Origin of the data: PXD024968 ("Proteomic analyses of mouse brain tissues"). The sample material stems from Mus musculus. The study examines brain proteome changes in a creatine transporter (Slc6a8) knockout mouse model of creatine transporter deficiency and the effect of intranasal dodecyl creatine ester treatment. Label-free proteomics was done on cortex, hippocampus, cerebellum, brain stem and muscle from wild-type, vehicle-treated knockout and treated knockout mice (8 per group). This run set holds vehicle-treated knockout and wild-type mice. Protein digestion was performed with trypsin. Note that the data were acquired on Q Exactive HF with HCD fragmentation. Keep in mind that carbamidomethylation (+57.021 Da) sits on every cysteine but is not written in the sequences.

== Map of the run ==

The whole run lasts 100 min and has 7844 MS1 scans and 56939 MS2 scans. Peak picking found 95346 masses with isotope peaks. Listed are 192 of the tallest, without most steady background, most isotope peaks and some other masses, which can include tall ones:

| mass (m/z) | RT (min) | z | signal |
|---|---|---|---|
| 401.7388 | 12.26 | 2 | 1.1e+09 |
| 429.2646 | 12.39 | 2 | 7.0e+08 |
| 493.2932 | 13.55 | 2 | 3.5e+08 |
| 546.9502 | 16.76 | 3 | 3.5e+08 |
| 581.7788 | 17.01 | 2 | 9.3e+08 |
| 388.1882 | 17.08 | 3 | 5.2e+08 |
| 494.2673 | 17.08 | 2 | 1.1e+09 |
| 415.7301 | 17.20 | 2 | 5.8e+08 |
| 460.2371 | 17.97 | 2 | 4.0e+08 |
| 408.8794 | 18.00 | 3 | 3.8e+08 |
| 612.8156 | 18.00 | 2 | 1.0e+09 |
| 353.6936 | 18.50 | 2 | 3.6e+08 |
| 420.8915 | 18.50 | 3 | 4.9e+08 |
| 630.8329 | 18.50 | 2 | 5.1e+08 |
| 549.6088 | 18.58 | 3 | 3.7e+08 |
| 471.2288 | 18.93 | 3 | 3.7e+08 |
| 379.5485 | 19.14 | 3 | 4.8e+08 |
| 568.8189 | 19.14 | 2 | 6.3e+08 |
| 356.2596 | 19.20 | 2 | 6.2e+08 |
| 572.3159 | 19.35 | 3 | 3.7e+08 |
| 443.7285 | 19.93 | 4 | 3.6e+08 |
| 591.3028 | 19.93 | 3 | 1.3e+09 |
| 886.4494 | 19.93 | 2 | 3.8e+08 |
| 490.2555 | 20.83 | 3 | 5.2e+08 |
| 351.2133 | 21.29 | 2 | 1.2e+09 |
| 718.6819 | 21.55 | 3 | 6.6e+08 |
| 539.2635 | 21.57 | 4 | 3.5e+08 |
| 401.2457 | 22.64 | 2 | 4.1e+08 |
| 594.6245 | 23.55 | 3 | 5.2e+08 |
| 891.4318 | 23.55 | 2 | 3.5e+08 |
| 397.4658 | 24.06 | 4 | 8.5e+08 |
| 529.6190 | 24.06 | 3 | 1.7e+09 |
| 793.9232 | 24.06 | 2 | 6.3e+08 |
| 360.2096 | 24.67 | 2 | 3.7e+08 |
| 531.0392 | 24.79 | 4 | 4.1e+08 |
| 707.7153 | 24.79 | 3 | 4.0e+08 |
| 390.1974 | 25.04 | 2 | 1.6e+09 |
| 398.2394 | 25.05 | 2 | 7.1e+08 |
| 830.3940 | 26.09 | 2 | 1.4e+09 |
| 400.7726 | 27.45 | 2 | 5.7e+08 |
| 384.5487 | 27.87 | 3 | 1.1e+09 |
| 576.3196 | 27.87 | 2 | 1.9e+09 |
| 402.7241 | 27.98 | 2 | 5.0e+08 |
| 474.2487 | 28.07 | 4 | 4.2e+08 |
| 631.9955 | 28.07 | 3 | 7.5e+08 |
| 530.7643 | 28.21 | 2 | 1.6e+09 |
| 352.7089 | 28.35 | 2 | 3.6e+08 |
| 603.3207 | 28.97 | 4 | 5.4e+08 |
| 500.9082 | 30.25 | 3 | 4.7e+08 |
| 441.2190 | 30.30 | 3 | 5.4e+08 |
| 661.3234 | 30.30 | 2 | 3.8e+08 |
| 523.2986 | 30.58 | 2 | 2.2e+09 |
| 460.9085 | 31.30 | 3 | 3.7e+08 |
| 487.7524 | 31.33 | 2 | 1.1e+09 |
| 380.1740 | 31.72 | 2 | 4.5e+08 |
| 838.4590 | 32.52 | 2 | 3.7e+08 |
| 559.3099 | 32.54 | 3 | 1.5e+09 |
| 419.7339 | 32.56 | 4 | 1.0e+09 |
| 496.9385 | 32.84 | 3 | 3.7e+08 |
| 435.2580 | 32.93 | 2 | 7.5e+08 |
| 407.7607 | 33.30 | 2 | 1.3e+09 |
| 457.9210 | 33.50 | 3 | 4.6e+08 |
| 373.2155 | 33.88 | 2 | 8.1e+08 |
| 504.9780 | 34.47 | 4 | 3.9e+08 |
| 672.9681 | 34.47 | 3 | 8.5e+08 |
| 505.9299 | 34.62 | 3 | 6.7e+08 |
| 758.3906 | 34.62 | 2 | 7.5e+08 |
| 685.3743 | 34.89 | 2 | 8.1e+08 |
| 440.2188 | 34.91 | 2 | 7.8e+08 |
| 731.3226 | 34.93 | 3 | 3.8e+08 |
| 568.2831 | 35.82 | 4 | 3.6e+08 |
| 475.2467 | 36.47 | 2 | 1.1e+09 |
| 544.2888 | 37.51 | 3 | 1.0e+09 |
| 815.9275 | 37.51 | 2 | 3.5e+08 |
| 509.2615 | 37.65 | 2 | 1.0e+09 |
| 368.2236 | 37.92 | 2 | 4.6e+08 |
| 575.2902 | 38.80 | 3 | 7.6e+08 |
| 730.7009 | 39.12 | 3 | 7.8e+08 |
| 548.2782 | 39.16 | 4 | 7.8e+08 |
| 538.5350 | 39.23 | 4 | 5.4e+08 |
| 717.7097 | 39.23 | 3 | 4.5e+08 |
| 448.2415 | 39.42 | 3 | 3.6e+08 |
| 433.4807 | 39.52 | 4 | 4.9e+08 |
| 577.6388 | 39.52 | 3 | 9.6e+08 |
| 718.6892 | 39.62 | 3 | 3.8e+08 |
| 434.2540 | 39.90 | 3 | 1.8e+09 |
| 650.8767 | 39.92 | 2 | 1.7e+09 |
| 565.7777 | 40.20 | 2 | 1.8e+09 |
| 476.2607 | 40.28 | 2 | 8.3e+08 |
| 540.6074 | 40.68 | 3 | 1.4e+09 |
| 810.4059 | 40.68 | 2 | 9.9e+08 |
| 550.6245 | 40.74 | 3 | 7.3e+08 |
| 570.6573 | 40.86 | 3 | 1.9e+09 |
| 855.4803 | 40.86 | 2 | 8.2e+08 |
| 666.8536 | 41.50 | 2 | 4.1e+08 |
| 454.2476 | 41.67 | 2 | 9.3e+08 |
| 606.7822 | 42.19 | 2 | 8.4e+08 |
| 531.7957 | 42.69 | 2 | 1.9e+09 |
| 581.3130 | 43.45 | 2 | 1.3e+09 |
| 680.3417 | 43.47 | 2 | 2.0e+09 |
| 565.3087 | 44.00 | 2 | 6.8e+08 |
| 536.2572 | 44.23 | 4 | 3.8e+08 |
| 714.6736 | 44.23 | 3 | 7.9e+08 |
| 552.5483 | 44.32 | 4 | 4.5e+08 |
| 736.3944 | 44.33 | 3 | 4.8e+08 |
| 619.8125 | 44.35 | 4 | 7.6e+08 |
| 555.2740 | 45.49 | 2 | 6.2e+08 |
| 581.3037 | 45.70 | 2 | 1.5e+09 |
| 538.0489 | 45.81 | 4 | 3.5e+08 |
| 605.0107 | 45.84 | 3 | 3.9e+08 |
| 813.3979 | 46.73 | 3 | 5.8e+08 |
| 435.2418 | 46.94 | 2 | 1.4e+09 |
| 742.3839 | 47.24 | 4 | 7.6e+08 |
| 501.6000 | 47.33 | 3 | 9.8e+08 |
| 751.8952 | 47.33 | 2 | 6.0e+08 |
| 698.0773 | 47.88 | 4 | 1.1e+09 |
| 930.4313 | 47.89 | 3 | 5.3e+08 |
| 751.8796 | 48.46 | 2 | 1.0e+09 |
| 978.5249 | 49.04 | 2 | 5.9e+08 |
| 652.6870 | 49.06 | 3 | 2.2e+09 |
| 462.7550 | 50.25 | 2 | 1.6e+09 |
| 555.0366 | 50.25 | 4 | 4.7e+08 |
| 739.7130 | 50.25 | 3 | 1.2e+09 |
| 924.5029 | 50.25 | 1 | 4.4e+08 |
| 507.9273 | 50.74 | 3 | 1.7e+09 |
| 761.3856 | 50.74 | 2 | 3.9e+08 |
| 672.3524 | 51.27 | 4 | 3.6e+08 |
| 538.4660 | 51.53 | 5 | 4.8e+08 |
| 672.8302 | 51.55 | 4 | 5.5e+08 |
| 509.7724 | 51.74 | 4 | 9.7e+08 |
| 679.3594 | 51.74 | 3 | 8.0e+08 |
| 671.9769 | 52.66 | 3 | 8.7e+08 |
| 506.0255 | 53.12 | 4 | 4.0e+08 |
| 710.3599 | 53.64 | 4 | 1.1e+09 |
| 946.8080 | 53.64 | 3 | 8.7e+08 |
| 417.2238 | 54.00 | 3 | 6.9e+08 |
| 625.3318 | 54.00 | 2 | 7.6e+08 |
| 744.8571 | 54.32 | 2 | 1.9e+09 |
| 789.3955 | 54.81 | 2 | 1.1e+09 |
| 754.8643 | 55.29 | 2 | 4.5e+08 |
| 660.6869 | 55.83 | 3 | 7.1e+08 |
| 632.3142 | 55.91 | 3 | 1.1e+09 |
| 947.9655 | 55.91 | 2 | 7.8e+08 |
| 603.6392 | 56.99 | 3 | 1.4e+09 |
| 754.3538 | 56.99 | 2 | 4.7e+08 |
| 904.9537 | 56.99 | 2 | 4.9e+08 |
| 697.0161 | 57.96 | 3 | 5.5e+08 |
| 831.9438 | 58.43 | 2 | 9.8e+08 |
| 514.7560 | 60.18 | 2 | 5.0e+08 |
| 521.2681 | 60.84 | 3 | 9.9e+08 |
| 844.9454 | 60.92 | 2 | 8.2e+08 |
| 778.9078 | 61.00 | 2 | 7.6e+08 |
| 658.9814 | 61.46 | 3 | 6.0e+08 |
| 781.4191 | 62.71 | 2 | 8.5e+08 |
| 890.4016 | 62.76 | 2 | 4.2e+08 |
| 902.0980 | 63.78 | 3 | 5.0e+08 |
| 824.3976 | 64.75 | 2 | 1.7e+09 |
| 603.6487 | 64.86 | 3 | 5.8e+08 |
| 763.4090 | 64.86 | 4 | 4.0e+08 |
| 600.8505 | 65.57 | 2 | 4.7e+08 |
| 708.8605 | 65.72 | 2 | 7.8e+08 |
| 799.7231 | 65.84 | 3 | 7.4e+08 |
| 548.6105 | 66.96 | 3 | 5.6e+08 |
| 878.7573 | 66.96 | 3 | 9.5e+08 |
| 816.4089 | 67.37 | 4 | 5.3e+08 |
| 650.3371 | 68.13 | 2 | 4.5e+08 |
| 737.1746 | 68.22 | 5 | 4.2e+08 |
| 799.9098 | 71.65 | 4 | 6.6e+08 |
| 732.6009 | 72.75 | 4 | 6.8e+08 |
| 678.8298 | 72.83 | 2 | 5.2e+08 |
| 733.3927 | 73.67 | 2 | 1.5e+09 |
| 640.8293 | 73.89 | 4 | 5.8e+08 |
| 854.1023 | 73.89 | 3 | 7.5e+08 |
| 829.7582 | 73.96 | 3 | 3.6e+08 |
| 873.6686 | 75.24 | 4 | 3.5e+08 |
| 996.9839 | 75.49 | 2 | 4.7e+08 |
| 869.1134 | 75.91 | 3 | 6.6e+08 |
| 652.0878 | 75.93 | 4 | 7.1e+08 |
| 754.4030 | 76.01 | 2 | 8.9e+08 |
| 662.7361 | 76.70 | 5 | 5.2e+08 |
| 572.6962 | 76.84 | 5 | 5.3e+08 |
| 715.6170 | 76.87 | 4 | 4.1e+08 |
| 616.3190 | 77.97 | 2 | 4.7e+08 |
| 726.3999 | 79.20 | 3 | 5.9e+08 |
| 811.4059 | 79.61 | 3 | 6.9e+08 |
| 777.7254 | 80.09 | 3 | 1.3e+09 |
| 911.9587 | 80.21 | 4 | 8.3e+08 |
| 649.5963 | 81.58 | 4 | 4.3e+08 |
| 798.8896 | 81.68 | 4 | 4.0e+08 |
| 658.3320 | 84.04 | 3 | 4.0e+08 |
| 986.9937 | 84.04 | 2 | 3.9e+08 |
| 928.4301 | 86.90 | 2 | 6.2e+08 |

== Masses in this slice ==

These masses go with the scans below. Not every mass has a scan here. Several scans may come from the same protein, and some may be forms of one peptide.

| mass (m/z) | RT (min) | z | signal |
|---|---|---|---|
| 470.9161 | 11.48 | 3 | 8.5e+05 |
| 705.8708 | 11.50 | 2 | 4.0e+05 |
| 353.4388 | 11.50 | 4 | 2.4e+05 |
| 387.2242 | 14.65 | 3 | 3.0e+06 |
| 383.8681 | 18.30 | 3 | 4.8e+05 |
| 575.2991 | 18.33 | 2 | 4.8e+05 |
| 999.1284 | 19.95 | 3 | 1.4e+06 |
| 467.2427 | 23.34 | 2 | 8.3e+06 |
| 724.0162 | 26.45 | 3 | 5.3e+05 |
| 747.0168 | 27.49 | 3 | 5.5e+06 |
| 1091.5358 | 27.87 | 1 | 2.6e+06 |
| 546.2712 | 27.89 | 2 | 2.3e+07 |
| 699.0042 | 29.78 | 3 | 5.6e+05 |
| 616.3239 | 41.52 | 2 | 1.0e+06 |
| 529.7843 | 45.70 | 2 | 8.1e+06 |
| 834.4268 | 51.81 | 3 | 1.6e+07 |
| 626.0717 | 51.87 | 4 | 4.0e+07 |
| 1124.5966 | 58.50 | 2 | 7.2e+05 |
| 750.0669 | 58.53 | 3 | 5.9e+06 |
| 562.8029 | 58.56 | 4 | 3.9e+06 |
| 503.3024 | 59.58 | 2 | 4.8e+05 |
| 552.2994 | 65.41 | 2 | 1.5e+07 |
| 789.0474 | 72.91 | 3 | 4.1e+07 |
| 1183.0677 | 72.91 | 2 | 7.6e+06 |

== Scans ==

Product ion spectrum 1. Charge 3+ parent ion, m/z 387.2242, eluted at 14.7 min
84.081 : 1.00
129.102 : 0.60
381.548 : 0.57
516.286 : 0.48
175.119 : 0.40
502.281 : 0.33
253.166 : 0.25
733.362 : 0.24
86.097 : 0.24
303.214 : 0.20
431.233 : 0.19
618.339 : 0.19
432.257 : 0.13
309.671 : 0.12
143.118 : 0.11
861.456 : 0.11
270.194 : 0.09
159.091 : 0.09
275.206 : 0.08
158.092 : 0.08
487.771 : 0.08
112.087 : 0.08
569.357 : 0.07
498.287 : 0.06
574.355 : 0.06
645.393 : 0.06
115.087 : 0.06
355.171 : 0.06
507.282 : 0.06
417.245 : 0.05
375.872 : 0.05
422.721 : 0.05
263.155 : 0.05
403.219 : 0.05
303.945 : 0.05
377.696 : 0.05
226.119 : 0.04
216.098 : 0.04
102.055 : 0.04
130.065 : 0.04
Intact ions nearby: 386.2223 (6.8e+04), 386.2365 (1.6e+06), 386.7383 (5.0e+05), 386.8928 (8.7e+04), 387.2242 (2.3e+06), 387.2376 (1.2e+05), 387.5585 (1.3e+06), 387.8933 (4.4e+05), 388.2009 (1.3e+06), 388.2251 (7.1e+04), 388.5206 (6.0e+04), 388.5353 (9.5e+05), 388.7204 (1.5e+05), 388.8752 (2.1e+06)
Candidates, best first:
* KGLSTQAIWR | fairly confident
Identified fragments: 84.081 imm. K-NH3 | 381.548 precursor-NH3+++ | 516.286 y9++ | 175.119 y1 | 86.097 imm. L/I | 431.233 y7++ | 861.456 y7 | 159.091 imm. W | 158.092 y1-NH3 | 487.771 y8++ | 112.087 imm. R-NH3 | 507.282 y9-H2O++ | 422.721 y7-NH3++

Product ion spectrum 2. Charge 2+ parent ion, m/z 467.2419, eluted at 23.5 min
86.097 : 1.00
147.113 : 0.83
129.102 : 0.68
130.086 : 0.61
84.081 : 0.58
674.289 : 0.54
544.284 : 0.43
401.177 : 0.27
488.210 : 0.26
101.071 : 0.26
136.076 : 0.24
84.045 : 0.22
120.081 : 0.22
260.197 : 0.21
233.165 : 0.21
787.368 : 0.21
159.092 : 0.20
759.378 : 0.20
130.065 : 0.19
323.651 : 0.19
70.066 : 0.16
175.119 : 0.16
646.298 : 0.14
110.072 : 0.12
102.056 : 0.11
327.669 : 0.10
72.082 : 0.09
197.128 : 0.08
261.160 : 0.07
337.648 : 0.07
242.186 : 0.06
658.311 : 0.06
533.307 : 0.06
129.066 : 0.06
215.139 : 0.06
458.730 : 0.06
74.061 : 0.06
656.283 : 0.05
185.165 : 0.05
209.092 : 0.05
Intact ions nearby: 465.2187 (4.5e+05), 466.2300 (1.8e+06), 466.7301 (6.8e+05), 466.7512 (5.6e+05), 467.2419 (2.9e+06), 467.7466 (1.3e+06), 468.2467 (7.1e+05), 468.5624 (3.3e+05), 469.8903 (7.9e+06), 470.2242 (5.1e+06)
Candidates, best first:
* REDSASLR | tentative
Identified fragments: 86.097 imm. L/I | 401.177 b3 | 488.210 b4 | 84.045 imm. E-H2O | 175.119 y1 | 102.056 imm. E | 533.307 y5 | 458.730 precursor-NH3++

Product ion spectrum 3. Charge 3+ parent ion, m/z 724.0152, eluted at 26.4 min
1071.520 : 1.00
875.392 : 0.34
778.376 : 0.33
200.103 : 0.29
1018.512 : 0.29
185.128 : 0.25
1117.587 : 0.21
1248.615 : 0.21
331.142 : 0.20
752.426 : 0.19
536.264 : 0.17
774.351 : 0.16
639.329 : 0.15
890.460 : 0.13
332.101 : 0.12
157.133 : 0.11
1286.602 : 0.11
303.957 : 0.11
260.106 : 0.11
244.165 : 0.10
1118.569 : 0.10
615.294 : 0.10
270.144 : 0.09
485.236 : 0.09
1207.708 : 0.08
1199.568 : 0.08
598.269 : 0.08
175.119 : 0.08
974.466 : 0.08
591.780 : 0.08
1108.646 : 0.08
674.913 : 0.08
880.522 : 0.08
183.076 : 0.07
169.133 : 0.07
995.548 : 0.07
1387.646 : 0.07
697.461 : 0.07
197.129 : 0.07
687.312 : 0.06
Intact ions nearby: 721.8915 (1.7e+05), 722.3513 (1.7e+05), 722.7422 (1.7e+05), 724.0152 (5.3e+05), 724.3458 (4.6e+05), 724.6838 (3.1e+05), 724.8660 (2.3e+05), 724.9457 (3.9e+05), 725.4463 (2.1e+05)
Candidates, best first:
* LAVCGNPATSQPVTSSNHSSR | confident
Identified fragments: 1071.520 y10 | 875.392 y8 | 778.376 y15++ | 185.128 b2 | 331.142 AVC internal | 536.264 y10++ | 774.351 y7 | 332.101 CGN internal | 157.133 a2 | 1286.602 y12 | 260.106 VC internal | 615.294 b6 | 270.144 PAT internal | 485.236 PATSQ internal | 1199.568 y11 | 598.269 b6-NH3 | 175.119 y1 | 974.466 y9 | 591.780 y11-NH3++ | 169.133 PV-CO internal | 1387.646 y13 | 197.129 PV internal | 687.312 y6
Probably co-isolated: LKVLDKPGPPASVK [z=2] - 697.461 b6 | 752.426 y8 | 880.522 y9 | 995.548 y10 | 1207.708 y12

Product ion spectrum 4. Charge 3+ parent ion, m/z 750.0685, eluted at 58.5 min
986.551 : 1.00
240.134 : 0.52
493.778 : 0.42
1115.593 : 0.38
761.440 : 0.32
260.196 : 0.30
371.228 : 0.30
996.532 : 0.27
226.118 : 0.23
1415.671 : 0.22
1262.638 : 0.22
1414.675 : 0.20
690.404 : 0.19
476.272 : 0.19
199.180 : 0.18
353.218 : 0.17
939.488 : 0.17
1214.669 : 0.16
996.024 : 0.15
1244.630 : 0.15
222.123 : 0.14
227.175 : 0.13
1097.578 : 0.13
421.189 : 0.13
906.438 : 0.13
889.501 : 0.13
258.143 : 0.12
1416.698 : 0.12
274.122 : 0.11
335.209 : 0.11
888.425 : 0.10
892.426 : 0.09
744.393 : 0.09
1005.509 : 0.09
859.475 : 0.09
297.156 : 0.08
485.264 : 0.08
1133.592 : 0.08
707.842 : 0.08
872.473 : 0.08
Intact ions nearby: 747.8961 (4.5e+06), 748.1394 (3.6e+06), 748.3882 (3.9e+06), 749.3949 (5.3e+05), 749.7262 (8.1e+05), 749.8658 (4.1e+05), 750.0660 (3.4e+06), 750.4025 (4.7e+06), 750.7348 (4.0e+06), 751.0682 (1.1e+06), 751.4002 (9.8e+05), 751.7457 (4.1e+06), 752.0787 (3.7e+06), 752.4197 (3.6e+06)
Candidates, best first:
* EKLCFLDKVEPQATISEIK | confident
Identified fragments: 986.551 y9 | 240.134 b2-H2O | 493.778 y9++ | 1115.593 y10 | 761.440 y7 | 260.196 y2 | 371.228 b3 | 996.532 y17++ 13C | 226.118 PQ internal | 1262.638 b10 | 690.404 y6 | 476.272 y4 | 353.218 b3-H2O | 939.488 y16++ | 1214.669 y11 | 996.024 y17++ | 1244.630 b10-H2O | 1097.578 y10-H2O | 421.189 LCF internal | 906.438 b7 | 889.501 y8 | 258.143 b2 | 274.122 LC internal | 888.425 b7-H2O | 859.475 y15++ | 297.156 PQA internal | 485.264 y9-NH3++ | 1133.592 b9 | 872.473 y8-NH3

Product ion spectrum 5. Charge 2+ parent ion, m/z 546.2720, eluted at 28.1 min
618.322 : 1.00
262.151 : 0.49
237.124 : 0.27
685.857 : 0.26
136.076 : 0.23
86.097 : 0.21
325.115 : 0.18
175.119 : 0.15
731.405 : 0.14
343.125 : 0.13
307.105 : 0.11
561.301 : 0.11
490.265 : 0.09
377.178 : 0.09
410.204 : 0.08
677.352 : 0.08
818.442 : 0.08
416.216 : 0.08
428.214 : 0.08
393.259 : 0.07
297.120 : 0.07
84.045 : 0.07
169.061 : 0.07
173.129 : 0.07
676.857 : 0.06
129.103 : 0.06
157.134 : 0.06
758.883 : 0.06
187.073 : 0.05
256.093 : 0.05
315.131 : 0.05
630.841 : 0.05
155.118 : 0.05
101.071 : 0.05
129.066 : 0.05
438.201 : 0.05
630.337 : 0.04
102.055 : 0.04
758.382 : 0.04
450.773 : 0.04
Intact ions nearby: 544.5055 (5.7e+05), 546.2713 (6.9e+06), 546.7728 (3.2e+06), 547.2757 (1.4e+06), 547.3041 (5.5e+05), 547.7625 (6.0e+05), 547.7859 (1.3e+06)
Candidates, best first:
* EGSSIGAIDSR | confident
Identified fragments: 618.322 y6 | 262.151 y2 | 86.097 imm. L/I | 175.119 y1 | 731.405 y7 | 343.125 b4-H2O | 561.301 y5 | 490.265 y4 | 377.178 y3 | 818.442 y8 | 84.045 imm. E-H2O | 169.061 b2-H2O | 187.073 b2 | 256.093 b3-H2O | 101.071 GA-CO internal | 129.066 GA internal | 102.055 a1

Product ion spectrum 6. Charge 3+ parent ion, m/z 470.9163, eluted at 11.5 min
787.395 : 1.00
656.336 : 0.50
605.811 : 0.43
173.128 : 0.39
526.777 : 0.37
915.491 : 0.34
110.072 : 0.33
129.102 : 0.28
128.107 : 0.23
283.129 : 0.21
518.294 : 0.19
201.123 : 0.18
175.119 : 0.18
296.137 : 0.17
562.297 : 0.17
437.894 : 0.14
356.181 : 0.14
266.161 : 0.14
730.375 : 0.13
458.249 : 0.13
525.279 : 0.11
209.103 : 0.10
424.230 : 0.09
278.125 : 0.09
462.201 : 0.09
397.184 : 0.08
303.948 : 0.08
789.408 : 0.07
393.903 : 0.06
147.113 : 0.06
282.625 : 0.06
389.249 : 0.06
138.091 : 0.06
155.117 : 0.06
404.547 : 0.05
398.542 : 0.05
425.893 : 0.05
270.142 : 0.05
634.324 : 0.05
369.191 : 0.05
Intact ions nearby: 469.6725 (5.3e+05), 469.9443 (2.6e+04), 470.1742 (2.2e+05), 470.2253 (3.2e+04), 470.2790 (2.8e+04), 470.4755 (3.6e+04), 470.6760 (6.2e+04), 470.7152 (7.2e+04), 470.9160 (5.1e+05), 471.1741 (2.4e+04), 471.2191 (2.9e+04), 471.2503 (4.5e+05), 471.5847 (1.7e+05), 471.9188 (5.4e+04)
Candidates, best first:
* VTSAHKGPDETLR | confident
Identified fragments: 787.395 y7 | 656.336 y12++ | 605.811 y11++ | 173.128 a2 | 526.777 y9++ | 915.491 y8 | 110.072 imm. H | 518.294 y4 | 201.123 b2 | 175.119 y1 | 296.137 SAH internal | 562.297 y10++ | 437.894 y12+++ | 266.161 HK internal | 730.375 y6 | 458.249 y8++ | 209.103 AH internal | 424.230 SAHK internal | 278.125 SAH-H2O internal | 397.184 TSAH internal | 389.249 y3 | 270.142 b3-H2O

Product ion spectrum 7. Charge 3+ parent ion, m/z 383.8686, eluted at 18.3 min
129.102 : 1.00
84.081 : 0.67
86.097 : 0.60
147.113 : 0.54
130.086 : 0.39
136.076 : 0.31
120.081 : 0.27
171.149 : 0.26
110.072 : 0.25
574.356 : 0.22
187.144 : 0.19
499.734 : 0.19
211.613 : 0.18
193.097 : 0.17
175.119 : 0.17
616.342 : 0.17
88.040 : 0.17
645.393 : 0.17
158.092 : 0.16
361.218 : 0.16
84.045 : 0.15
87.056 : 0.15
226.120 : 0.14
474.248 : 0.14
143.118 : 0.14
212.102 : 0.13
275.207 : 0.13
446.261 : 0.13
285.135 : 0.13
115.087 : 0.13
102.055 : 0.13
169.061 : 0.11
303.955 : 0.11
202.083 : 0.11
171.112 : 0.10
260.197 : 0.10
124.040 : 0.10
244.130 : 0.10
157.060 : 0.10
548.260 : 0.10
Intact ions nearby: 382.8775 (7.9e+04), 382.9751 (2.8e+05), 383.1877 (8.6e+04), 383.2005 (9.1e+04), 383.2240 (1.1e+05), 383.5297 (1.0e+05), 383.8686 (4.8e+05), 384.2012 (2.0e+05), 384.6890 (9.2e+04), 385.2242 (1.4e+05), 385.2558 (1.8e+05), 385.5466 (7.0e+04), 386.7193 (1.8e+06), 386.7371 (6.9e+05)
Candidates, best first:
* NAQDFKEAVK | fairly confident
Identified fragments: 129.102 y1-H2O | 84.081 imm. K-NH3 | 147.113 y1 | 130.086 y1-NH3 | 120.081 imm. F | 574.356 y5 | 88.040 imm. D | 158.092 a2 | 361.218 y6++ | 84.045 imm. E-H2O | 87.056 a1 | 474.248 y8-NH3++ | 446.261 y4 | 102.055 imm. E | 169.061 b2-NH3

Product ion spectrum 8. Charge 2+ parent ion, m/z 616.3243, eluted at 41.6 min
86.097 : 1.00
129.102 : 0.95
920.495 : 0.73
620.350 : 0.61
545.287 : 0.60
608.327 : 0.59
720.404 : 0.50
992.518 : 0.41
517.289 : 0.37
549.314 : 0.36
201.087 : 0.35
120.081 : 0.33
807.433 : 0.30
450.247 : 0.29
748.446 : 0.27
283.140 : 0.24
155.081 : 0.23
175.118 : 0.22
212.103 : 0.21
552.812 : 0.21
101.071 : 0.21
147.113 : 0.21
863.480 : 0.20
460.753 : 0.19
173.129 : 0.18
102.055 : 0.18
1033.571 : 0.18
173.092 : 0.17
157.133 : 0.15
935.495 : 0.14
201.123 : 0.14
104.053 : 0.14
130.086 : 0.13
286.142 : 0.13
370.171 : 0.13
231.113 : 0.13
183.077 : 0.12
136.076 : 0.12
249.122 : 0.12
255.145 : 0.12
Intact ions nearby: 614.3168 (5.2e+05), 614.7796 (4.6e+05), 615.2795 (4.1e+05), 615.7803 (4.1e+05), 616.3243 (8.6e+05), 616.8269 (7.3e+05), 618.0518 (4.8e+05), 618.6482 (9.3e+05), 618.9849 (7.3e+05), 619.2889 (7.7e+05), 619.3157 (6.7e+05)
Candidates, best first:
* AAPGGASPTIFSR | confident
Identified fragments: 86.097 imm. L/I | 545.287 y11++ | 720.404 y6 | 992.518 y10 | 120.081 imm. F | 807.433 y7 | 283.140 APGG internal | 175.118 y1 | 212.103 PGG internal | 935.495 y9 | 286.142 SPT internal | 370.171 PGGAS internal

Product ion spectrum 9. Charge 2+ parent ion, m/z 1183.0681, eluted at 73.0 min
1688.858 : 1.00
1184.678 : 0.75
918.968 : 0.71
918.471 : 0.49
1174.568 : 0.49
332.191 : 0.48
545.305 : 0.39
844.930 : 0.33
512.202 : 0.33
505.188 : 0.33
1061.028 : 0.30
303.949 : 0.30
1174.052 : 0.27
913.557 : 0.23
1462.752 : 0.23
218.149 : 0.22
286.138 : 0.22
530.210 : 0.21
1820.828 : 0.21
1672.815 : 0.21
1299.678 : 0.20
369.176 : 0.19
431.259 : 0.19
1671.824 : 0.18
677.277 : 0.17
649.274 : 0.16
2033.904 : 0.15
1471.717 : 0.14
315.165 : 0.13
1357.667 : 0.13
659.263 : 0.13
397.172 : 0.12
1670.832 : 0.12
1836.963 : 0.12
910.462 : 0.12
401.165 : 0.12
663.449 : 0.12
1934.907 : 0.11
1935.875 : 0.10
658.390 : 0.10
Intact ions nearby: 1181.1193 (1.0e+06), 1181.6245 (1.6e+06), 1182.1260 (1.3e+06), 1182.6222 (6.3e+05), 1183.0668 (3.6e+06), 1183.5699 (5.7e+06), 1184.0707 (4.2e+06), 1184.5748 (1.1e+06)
Candidates, best first:
* EDGLDFPEYDGVDRVINVNAK | confident
Identified fragments: 1688.858 y15 | 1184.678 y11 | 918.968 y16++ 13C | 918.471 y16++ | 1174.568 precursor-NH3++ | 332.191 y3 | 545.305 y5 | 844.930 y15++ | 512.202 b5-H2O | 1061.028 y19++ | 1174.052 precursor-H2O++ | 913.557 y8 | 1462.752 y13 | 218.149 y2 | 286.138 DGL internal | 530.210 b5 | 1820.828 b16 | 1672.815 y15-NH3 13C | 1299.678 y12 | 431.259 y4 | 1671.824 y15-NH3 | 677.277 b6 | 315.165 y3-NH3 | 659.263 b6-H2O | 397.172 b4-H2O | 1670.832 y15-H2O | 401.165 DGLD internal | 1934.907 b17 | 658.390 y6

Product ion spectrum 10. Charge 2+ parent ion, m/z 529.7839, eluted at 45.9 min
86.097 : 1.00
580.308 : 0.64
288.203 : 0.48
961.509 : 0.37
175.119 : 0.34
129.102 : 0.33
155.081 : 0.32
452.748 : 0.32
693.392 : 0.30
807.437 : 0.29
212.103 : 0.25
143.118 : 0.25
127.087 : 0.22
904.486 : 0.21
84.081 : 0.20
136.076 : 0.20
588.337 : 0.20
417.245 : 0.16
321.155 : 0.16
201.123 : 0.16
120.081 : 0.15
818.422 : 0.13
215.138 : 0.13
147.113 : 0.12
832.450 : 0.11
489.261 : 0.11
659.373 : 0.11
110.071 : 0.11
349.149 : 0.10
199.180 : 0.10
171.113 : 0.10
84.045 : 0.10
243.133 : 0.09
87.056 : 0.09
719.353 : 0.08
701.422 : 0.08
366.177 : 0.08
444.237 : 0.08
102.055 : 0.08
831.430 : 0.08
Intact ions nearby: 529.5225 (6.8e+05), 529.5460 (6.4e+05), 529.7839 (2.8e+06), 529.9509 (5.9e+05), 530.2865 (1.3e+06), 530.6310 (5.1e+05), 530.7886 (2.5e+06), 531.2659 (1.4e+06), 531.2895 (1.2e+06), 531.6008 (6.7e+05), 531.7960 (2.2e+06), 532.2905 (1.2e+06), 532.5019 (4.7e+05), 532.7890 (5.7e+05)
Candidates, best first:
* PGPNIYELR | fairly confident
Identified fragments: 86.097 imm. L/I | 580.308 y4 | 288.203 y2 | 961.509 y8 | 175.119 y1 | 155.081 b2 | 452.748 y7++ | 693.392 y5 | 807.437 y6 | 212.103 PN internal | 127.087 a2 | 904.486 y7 | 136.076 imm. Y | 417.245 y3 | 215.138 EL-CO internal | 349.149 b4-NH3 | 84.045 imm. E-H2O | 243.133 EL internal | 87.056 imm. N | 366.177 b4 | 444.237 y7-NH3++ | 102.055 imm. E

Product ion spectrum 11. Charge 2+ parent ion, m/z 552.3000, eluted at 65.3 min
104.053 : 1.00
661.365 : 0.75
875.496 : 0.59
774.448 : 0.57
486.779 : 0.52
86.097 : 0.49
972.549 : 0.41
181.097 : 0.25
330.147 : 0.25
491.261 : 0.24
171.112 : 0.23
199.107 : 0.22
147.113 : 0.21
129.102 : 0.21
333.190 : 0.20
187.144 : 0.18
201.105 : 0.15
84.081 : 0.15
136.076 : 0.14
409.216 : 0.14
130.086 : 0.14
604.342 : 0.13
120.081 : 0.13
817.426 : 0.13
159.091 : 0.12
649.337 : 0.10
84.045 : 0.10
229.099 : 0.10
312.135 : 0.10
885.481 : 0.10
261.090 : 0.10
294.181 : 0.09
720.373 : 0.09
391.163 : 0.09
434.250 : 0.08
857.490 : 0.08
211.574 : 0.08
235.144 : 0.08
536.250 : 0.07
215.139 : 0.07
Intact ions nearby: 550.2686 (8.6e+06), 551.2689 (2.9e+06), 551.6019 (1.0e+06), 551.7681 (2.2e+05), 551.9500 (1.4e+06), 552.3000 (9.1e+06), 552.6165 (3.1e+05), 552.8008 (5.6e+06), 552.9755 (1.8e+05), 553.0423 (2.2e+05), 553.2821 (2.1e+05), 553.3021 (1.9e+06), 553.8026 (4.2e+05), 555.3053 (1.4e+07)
Candidates, best first:
* MPTLGLGTWK | confident
Identified fragments: 104.053 imm. M | 661.365 y6 | 875.496 y8 | 774.448 y7 | 486.779 y9++ | 86.097 imm. L/I | 972.549 y9 | 181.097 PT-H2O internal | 330.147 b3 | 491.261 y4 | 171.112 LG internal | 199.107 PT internal | 147.113 y1 | 129.102 y1-H2O | 333.190 y2 | 187.144 TL-CO internal | 201.105 a2 | 84.081 imm. K-NH3 | 130.086 y1-NH3 | 604.342 y5 | 159.091 imm. W | 229.099 b2 | 312.135 b3-H2O | 857.490 y8-H2O | 215.139 TL internal

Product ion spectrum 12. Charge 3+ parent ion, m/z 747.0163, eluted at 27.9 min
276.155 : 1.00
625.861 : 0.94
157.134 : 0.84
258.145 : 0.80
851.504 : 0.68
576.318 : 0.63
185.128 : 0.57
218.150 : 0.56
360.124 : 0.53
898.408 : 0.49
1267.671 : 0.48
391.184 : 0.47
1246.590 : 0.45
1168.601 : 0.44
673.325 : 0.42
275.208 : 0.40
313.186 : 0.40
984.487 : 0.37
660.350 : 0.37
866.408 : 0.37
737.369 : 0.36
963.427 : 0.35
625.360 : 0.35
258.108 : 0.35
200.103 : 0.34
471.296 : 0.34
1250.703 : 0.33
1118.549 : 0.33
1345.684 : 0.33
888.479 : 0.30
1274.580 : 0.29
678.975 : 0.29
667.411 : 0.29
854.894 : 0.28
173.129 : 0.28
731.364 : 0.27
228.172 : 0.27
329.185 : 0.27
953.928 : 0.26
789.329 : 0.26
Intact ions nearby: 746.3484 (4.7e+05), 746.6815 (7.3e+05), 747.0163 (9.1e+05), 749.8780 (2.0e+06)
Candidates, best first: no reliable match

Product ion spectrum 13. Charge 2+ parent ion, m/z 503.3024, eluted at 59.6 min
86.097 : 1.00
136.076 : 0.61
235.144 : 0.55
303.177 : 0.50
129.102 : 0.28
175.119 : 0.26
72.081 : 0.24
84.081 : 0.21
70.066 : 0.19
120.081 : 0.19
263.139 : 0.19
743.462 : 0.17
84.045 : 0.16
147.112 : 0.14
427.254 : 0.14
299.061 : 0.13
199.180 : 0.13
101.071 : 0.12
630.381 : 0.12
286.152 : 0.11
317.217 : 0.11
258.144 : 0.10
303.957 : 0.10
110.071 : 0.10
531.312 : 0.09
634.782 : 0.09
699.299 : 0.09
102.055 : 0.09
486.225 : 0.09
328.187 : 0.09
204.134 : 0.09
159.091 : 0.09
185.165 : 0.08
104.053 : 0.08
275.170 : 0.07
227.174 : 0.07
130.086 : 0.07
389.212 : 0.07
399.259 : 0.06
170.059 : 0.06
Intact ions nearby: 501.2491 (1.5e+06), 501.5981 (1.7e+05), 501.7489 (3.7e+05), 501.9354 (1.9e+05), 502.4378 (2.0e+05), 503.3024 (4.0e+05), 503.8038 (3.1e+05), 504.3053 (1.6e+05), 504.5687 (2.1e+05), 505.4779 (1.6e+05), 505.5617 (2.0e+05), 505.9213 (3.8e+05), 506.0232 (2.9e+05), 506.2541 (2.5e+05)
Candidates, best first:
* YVIVDVIGK | confident
Identified fragments: 86.097 imm. L/I | 136.076 imm. Y | 235.144 a2 | 129.102 y1-H2O | 72.081 imm. V | 84.081 imm. K-NH3 | 263.139 b2 | 743.462 y7 | 147.112 y1 | 427.254 VIVD internal | 630.381 y6 | 317.217 y3 | 531.312 y5 | 328.187 IVD internal | 204.134 y2 | 130.086 y1-NH3 | 399.259 y4-NH3

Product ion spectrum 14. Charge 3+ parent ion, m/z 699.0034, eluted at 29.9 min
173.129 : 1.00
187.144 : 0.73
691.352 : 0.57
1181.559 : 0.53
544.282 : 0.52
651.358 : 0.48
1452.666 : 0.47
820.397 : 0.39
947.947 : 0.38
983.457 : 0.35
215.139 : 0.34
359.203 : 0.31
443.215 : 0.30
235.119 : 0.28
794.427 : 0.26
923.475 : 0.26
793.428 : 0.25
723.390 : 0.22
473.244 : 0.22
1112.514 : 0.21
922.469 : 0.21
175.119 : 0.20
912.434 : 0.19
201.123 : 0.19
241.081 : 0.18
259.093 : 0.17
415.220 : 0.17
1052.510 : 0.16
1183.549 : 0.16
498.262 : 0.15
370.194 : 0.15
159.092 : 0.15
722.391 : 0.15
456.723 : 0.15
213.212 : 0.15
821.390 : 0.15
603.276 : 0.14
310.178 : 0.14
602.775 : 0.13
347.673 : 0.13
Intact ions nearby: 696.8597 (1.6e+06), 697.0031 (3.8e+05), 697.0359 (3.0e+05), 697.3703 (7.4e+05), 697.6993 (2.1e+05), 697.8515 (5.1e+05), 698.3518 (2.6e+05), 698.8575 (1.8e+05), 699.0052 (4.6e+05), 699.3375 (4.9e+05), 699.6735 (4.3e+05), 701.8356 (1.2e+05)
Candidates, best first:
* TVPHAHPATAEYEFANPSR | confident
Identified fragments: 173.129 a2 | 691.352 y6 | 544.282 y5 | 1452.666 y13 | 820.397 y7 | 947.947 y17++ | 983.457 y8 | 359.203 y3 | 443.215 PHAH internal | 235.119 PH internal | 473.244 y4 | 1112.514 y9 | 175.119 y1 | 201.123 b2 | 1183.549 y10

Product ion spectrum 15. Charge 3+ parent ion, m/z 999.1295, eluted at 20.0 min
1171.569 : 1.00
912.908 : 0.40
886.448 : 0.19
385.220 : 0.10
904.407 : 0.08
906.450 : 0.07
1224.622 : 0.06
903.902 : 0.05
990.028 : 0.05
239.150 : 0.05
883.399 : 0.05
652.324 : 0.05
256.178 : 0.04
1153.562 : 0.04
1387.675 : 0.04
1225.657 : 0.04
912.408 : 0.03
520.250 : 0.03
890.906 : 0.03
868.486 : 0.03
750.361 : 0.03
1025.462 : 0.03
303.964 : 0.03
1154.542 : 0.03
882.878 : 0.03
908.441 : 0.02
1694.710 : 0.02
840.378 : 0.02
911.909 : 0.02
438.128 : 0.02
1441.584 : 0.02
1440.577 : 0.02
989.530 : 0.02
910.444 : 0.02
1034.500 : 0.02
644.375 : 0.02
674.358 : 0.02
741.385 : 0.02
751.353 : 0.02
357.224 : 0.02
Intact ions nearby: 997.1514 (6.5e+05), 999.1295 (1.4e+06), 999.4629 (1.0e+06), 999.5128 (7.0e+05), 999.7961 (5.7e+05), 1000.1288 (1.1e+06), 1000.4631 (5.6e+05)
Candidates, best first: unidentified

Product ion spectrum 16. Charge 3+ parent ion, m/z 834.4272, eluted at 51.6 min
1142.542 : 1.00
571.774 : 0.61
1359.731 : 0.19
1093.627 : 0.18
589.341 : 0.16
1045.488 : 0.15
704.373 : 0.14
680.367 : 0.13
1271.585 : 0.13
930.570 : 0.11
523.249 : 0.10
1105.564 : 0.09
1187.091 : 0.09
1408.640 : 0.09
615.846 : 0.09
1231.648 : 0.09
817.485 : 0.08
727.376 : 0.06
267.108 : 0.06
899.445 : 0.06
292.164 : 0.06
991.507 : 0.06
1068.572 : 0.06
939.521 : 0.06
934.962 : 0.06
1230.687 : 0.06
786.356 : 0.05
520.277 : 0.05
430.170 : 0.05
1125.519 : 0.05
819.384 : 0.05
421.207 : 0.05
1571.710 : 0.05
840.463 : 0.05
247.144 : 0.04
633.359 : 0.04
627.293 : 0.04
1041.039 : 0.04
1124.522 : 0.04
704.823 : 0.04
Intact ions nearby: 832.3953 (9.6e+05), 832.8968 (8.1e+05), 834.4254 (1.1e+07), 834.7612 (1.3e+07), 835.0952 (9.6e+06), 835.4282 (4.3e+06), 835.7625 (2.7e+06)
Candidates, best first:
* KYEVLALLYHEPPEDDKASQR | confident
Identified fragments: 1142.542 y10 | 571.774 y10++ | 1359.731 b11 | 1093.627 b9 | 589.341 y5 | 1045.488 y9 | 704.373 y6 | 680.367 b11++ | 1271.585 y11 | 930.570 b8 | 523.249 y9++ | 1105.564 y19++ | 1187.091 y20++ | 1408.640 y12 | 615.846 b10++ | 817.485 b7 | 267.108 HE internal | 899.445 b15++ | 292.164 b2 | 991.507 y17++ | 934.962 y16++ | 1230.687 b10 | 786.356 y13++ | 520.277 b4 | 430.170 YHE internal | 1125.519 y10-NH3 | 819.384 y7 | 421.207 b3 | 1571.710 y13 | 633.359 b5 | 627.293 y11-H2O++ | 1041.039 y18++ | 1124.522 y10-H2O | 704.823 y12++

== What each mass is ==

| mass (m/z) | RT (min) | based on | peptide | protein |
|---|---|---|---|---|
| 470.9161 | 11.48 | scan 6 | VTSAHKGPDETLR | Paics |
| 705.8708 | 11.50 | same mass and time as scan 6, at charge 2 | VTSAHKGPDETLR | Paics |
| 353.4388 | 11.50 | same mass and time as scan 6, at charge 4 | VTSAHKGPDETLR | Paics |
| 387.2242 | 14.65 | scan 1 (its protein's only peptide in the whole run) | KGLSTQAIWR | Lrrc41 (rests on one peptide) |
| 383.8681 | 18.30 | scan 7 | NAQDFKEAVK | Col6a1 |
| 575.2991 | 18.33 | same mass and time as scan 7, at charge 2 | NAQDFKEAVK | Col6a1 |
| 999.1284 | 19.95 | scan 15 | not assigned | - |
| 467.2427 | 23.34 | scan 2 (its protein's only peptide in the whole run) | REDSASLR (uncertain) | Asxl1, if the peptide is right (rests on one peptide) |
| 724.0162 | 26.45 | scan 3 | LAVCGNPATSQPVTSSNHSSR | Nedd4 |
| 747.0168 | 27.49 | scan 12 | not assigned | - |
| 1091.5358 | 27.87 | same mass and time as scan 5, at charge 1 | EGSSIGAIDSR | Cs |
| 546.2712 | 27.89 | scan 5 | EGSSIGAIDSR | Cs |
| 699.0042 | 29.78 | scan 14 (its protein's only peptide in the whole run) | TVPHAHPATAEYEFANPSR | Hspb2 (rests on one peptide) |
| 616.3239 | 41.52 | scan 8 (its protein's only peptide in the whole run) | AAPGGASPTIFSR | Hint2 (rests on one peptide) |
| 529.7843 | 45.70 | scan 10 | PGPNIYELR | Nipsnap2 |
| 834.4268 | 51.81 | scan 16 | KYEVLALLYHEPPEDDKASQR | Casq1 |
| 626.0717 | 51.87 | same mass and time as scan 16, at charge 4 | KYEVLALLYHEPPEDDKASQR | Casq1 |
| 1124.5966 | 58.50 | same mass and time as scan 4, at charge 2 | EKLCFLDKVEPQATISEIK | Tecr |
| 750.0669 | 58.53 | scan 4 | EKLCFLDKVEPQATISEIK | Tecr |
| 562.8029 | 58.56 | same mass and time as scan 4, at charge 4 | EKLCFLDKVEPQATISEIK | Tecr |
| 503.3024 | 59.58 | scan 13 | YVIVDVIGK | Acacb |
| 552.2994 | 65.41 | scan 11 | MPTLGLGTWK | Akr1b1 |
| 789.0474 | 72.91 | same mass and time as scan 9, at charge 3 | EDGLDFPEYDGVDRVINVNAK | Casq1 |
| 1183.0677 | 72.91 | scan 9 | EDGLDFPEYDGVDRVINVNAK | Casq1 |

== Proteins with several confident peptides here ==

- Scans 9 and 16: 2 peptides of Calsequestrin-1 (Casq1, O09165). These scans cover residues 35-55 and 63-83 of its 405 residues.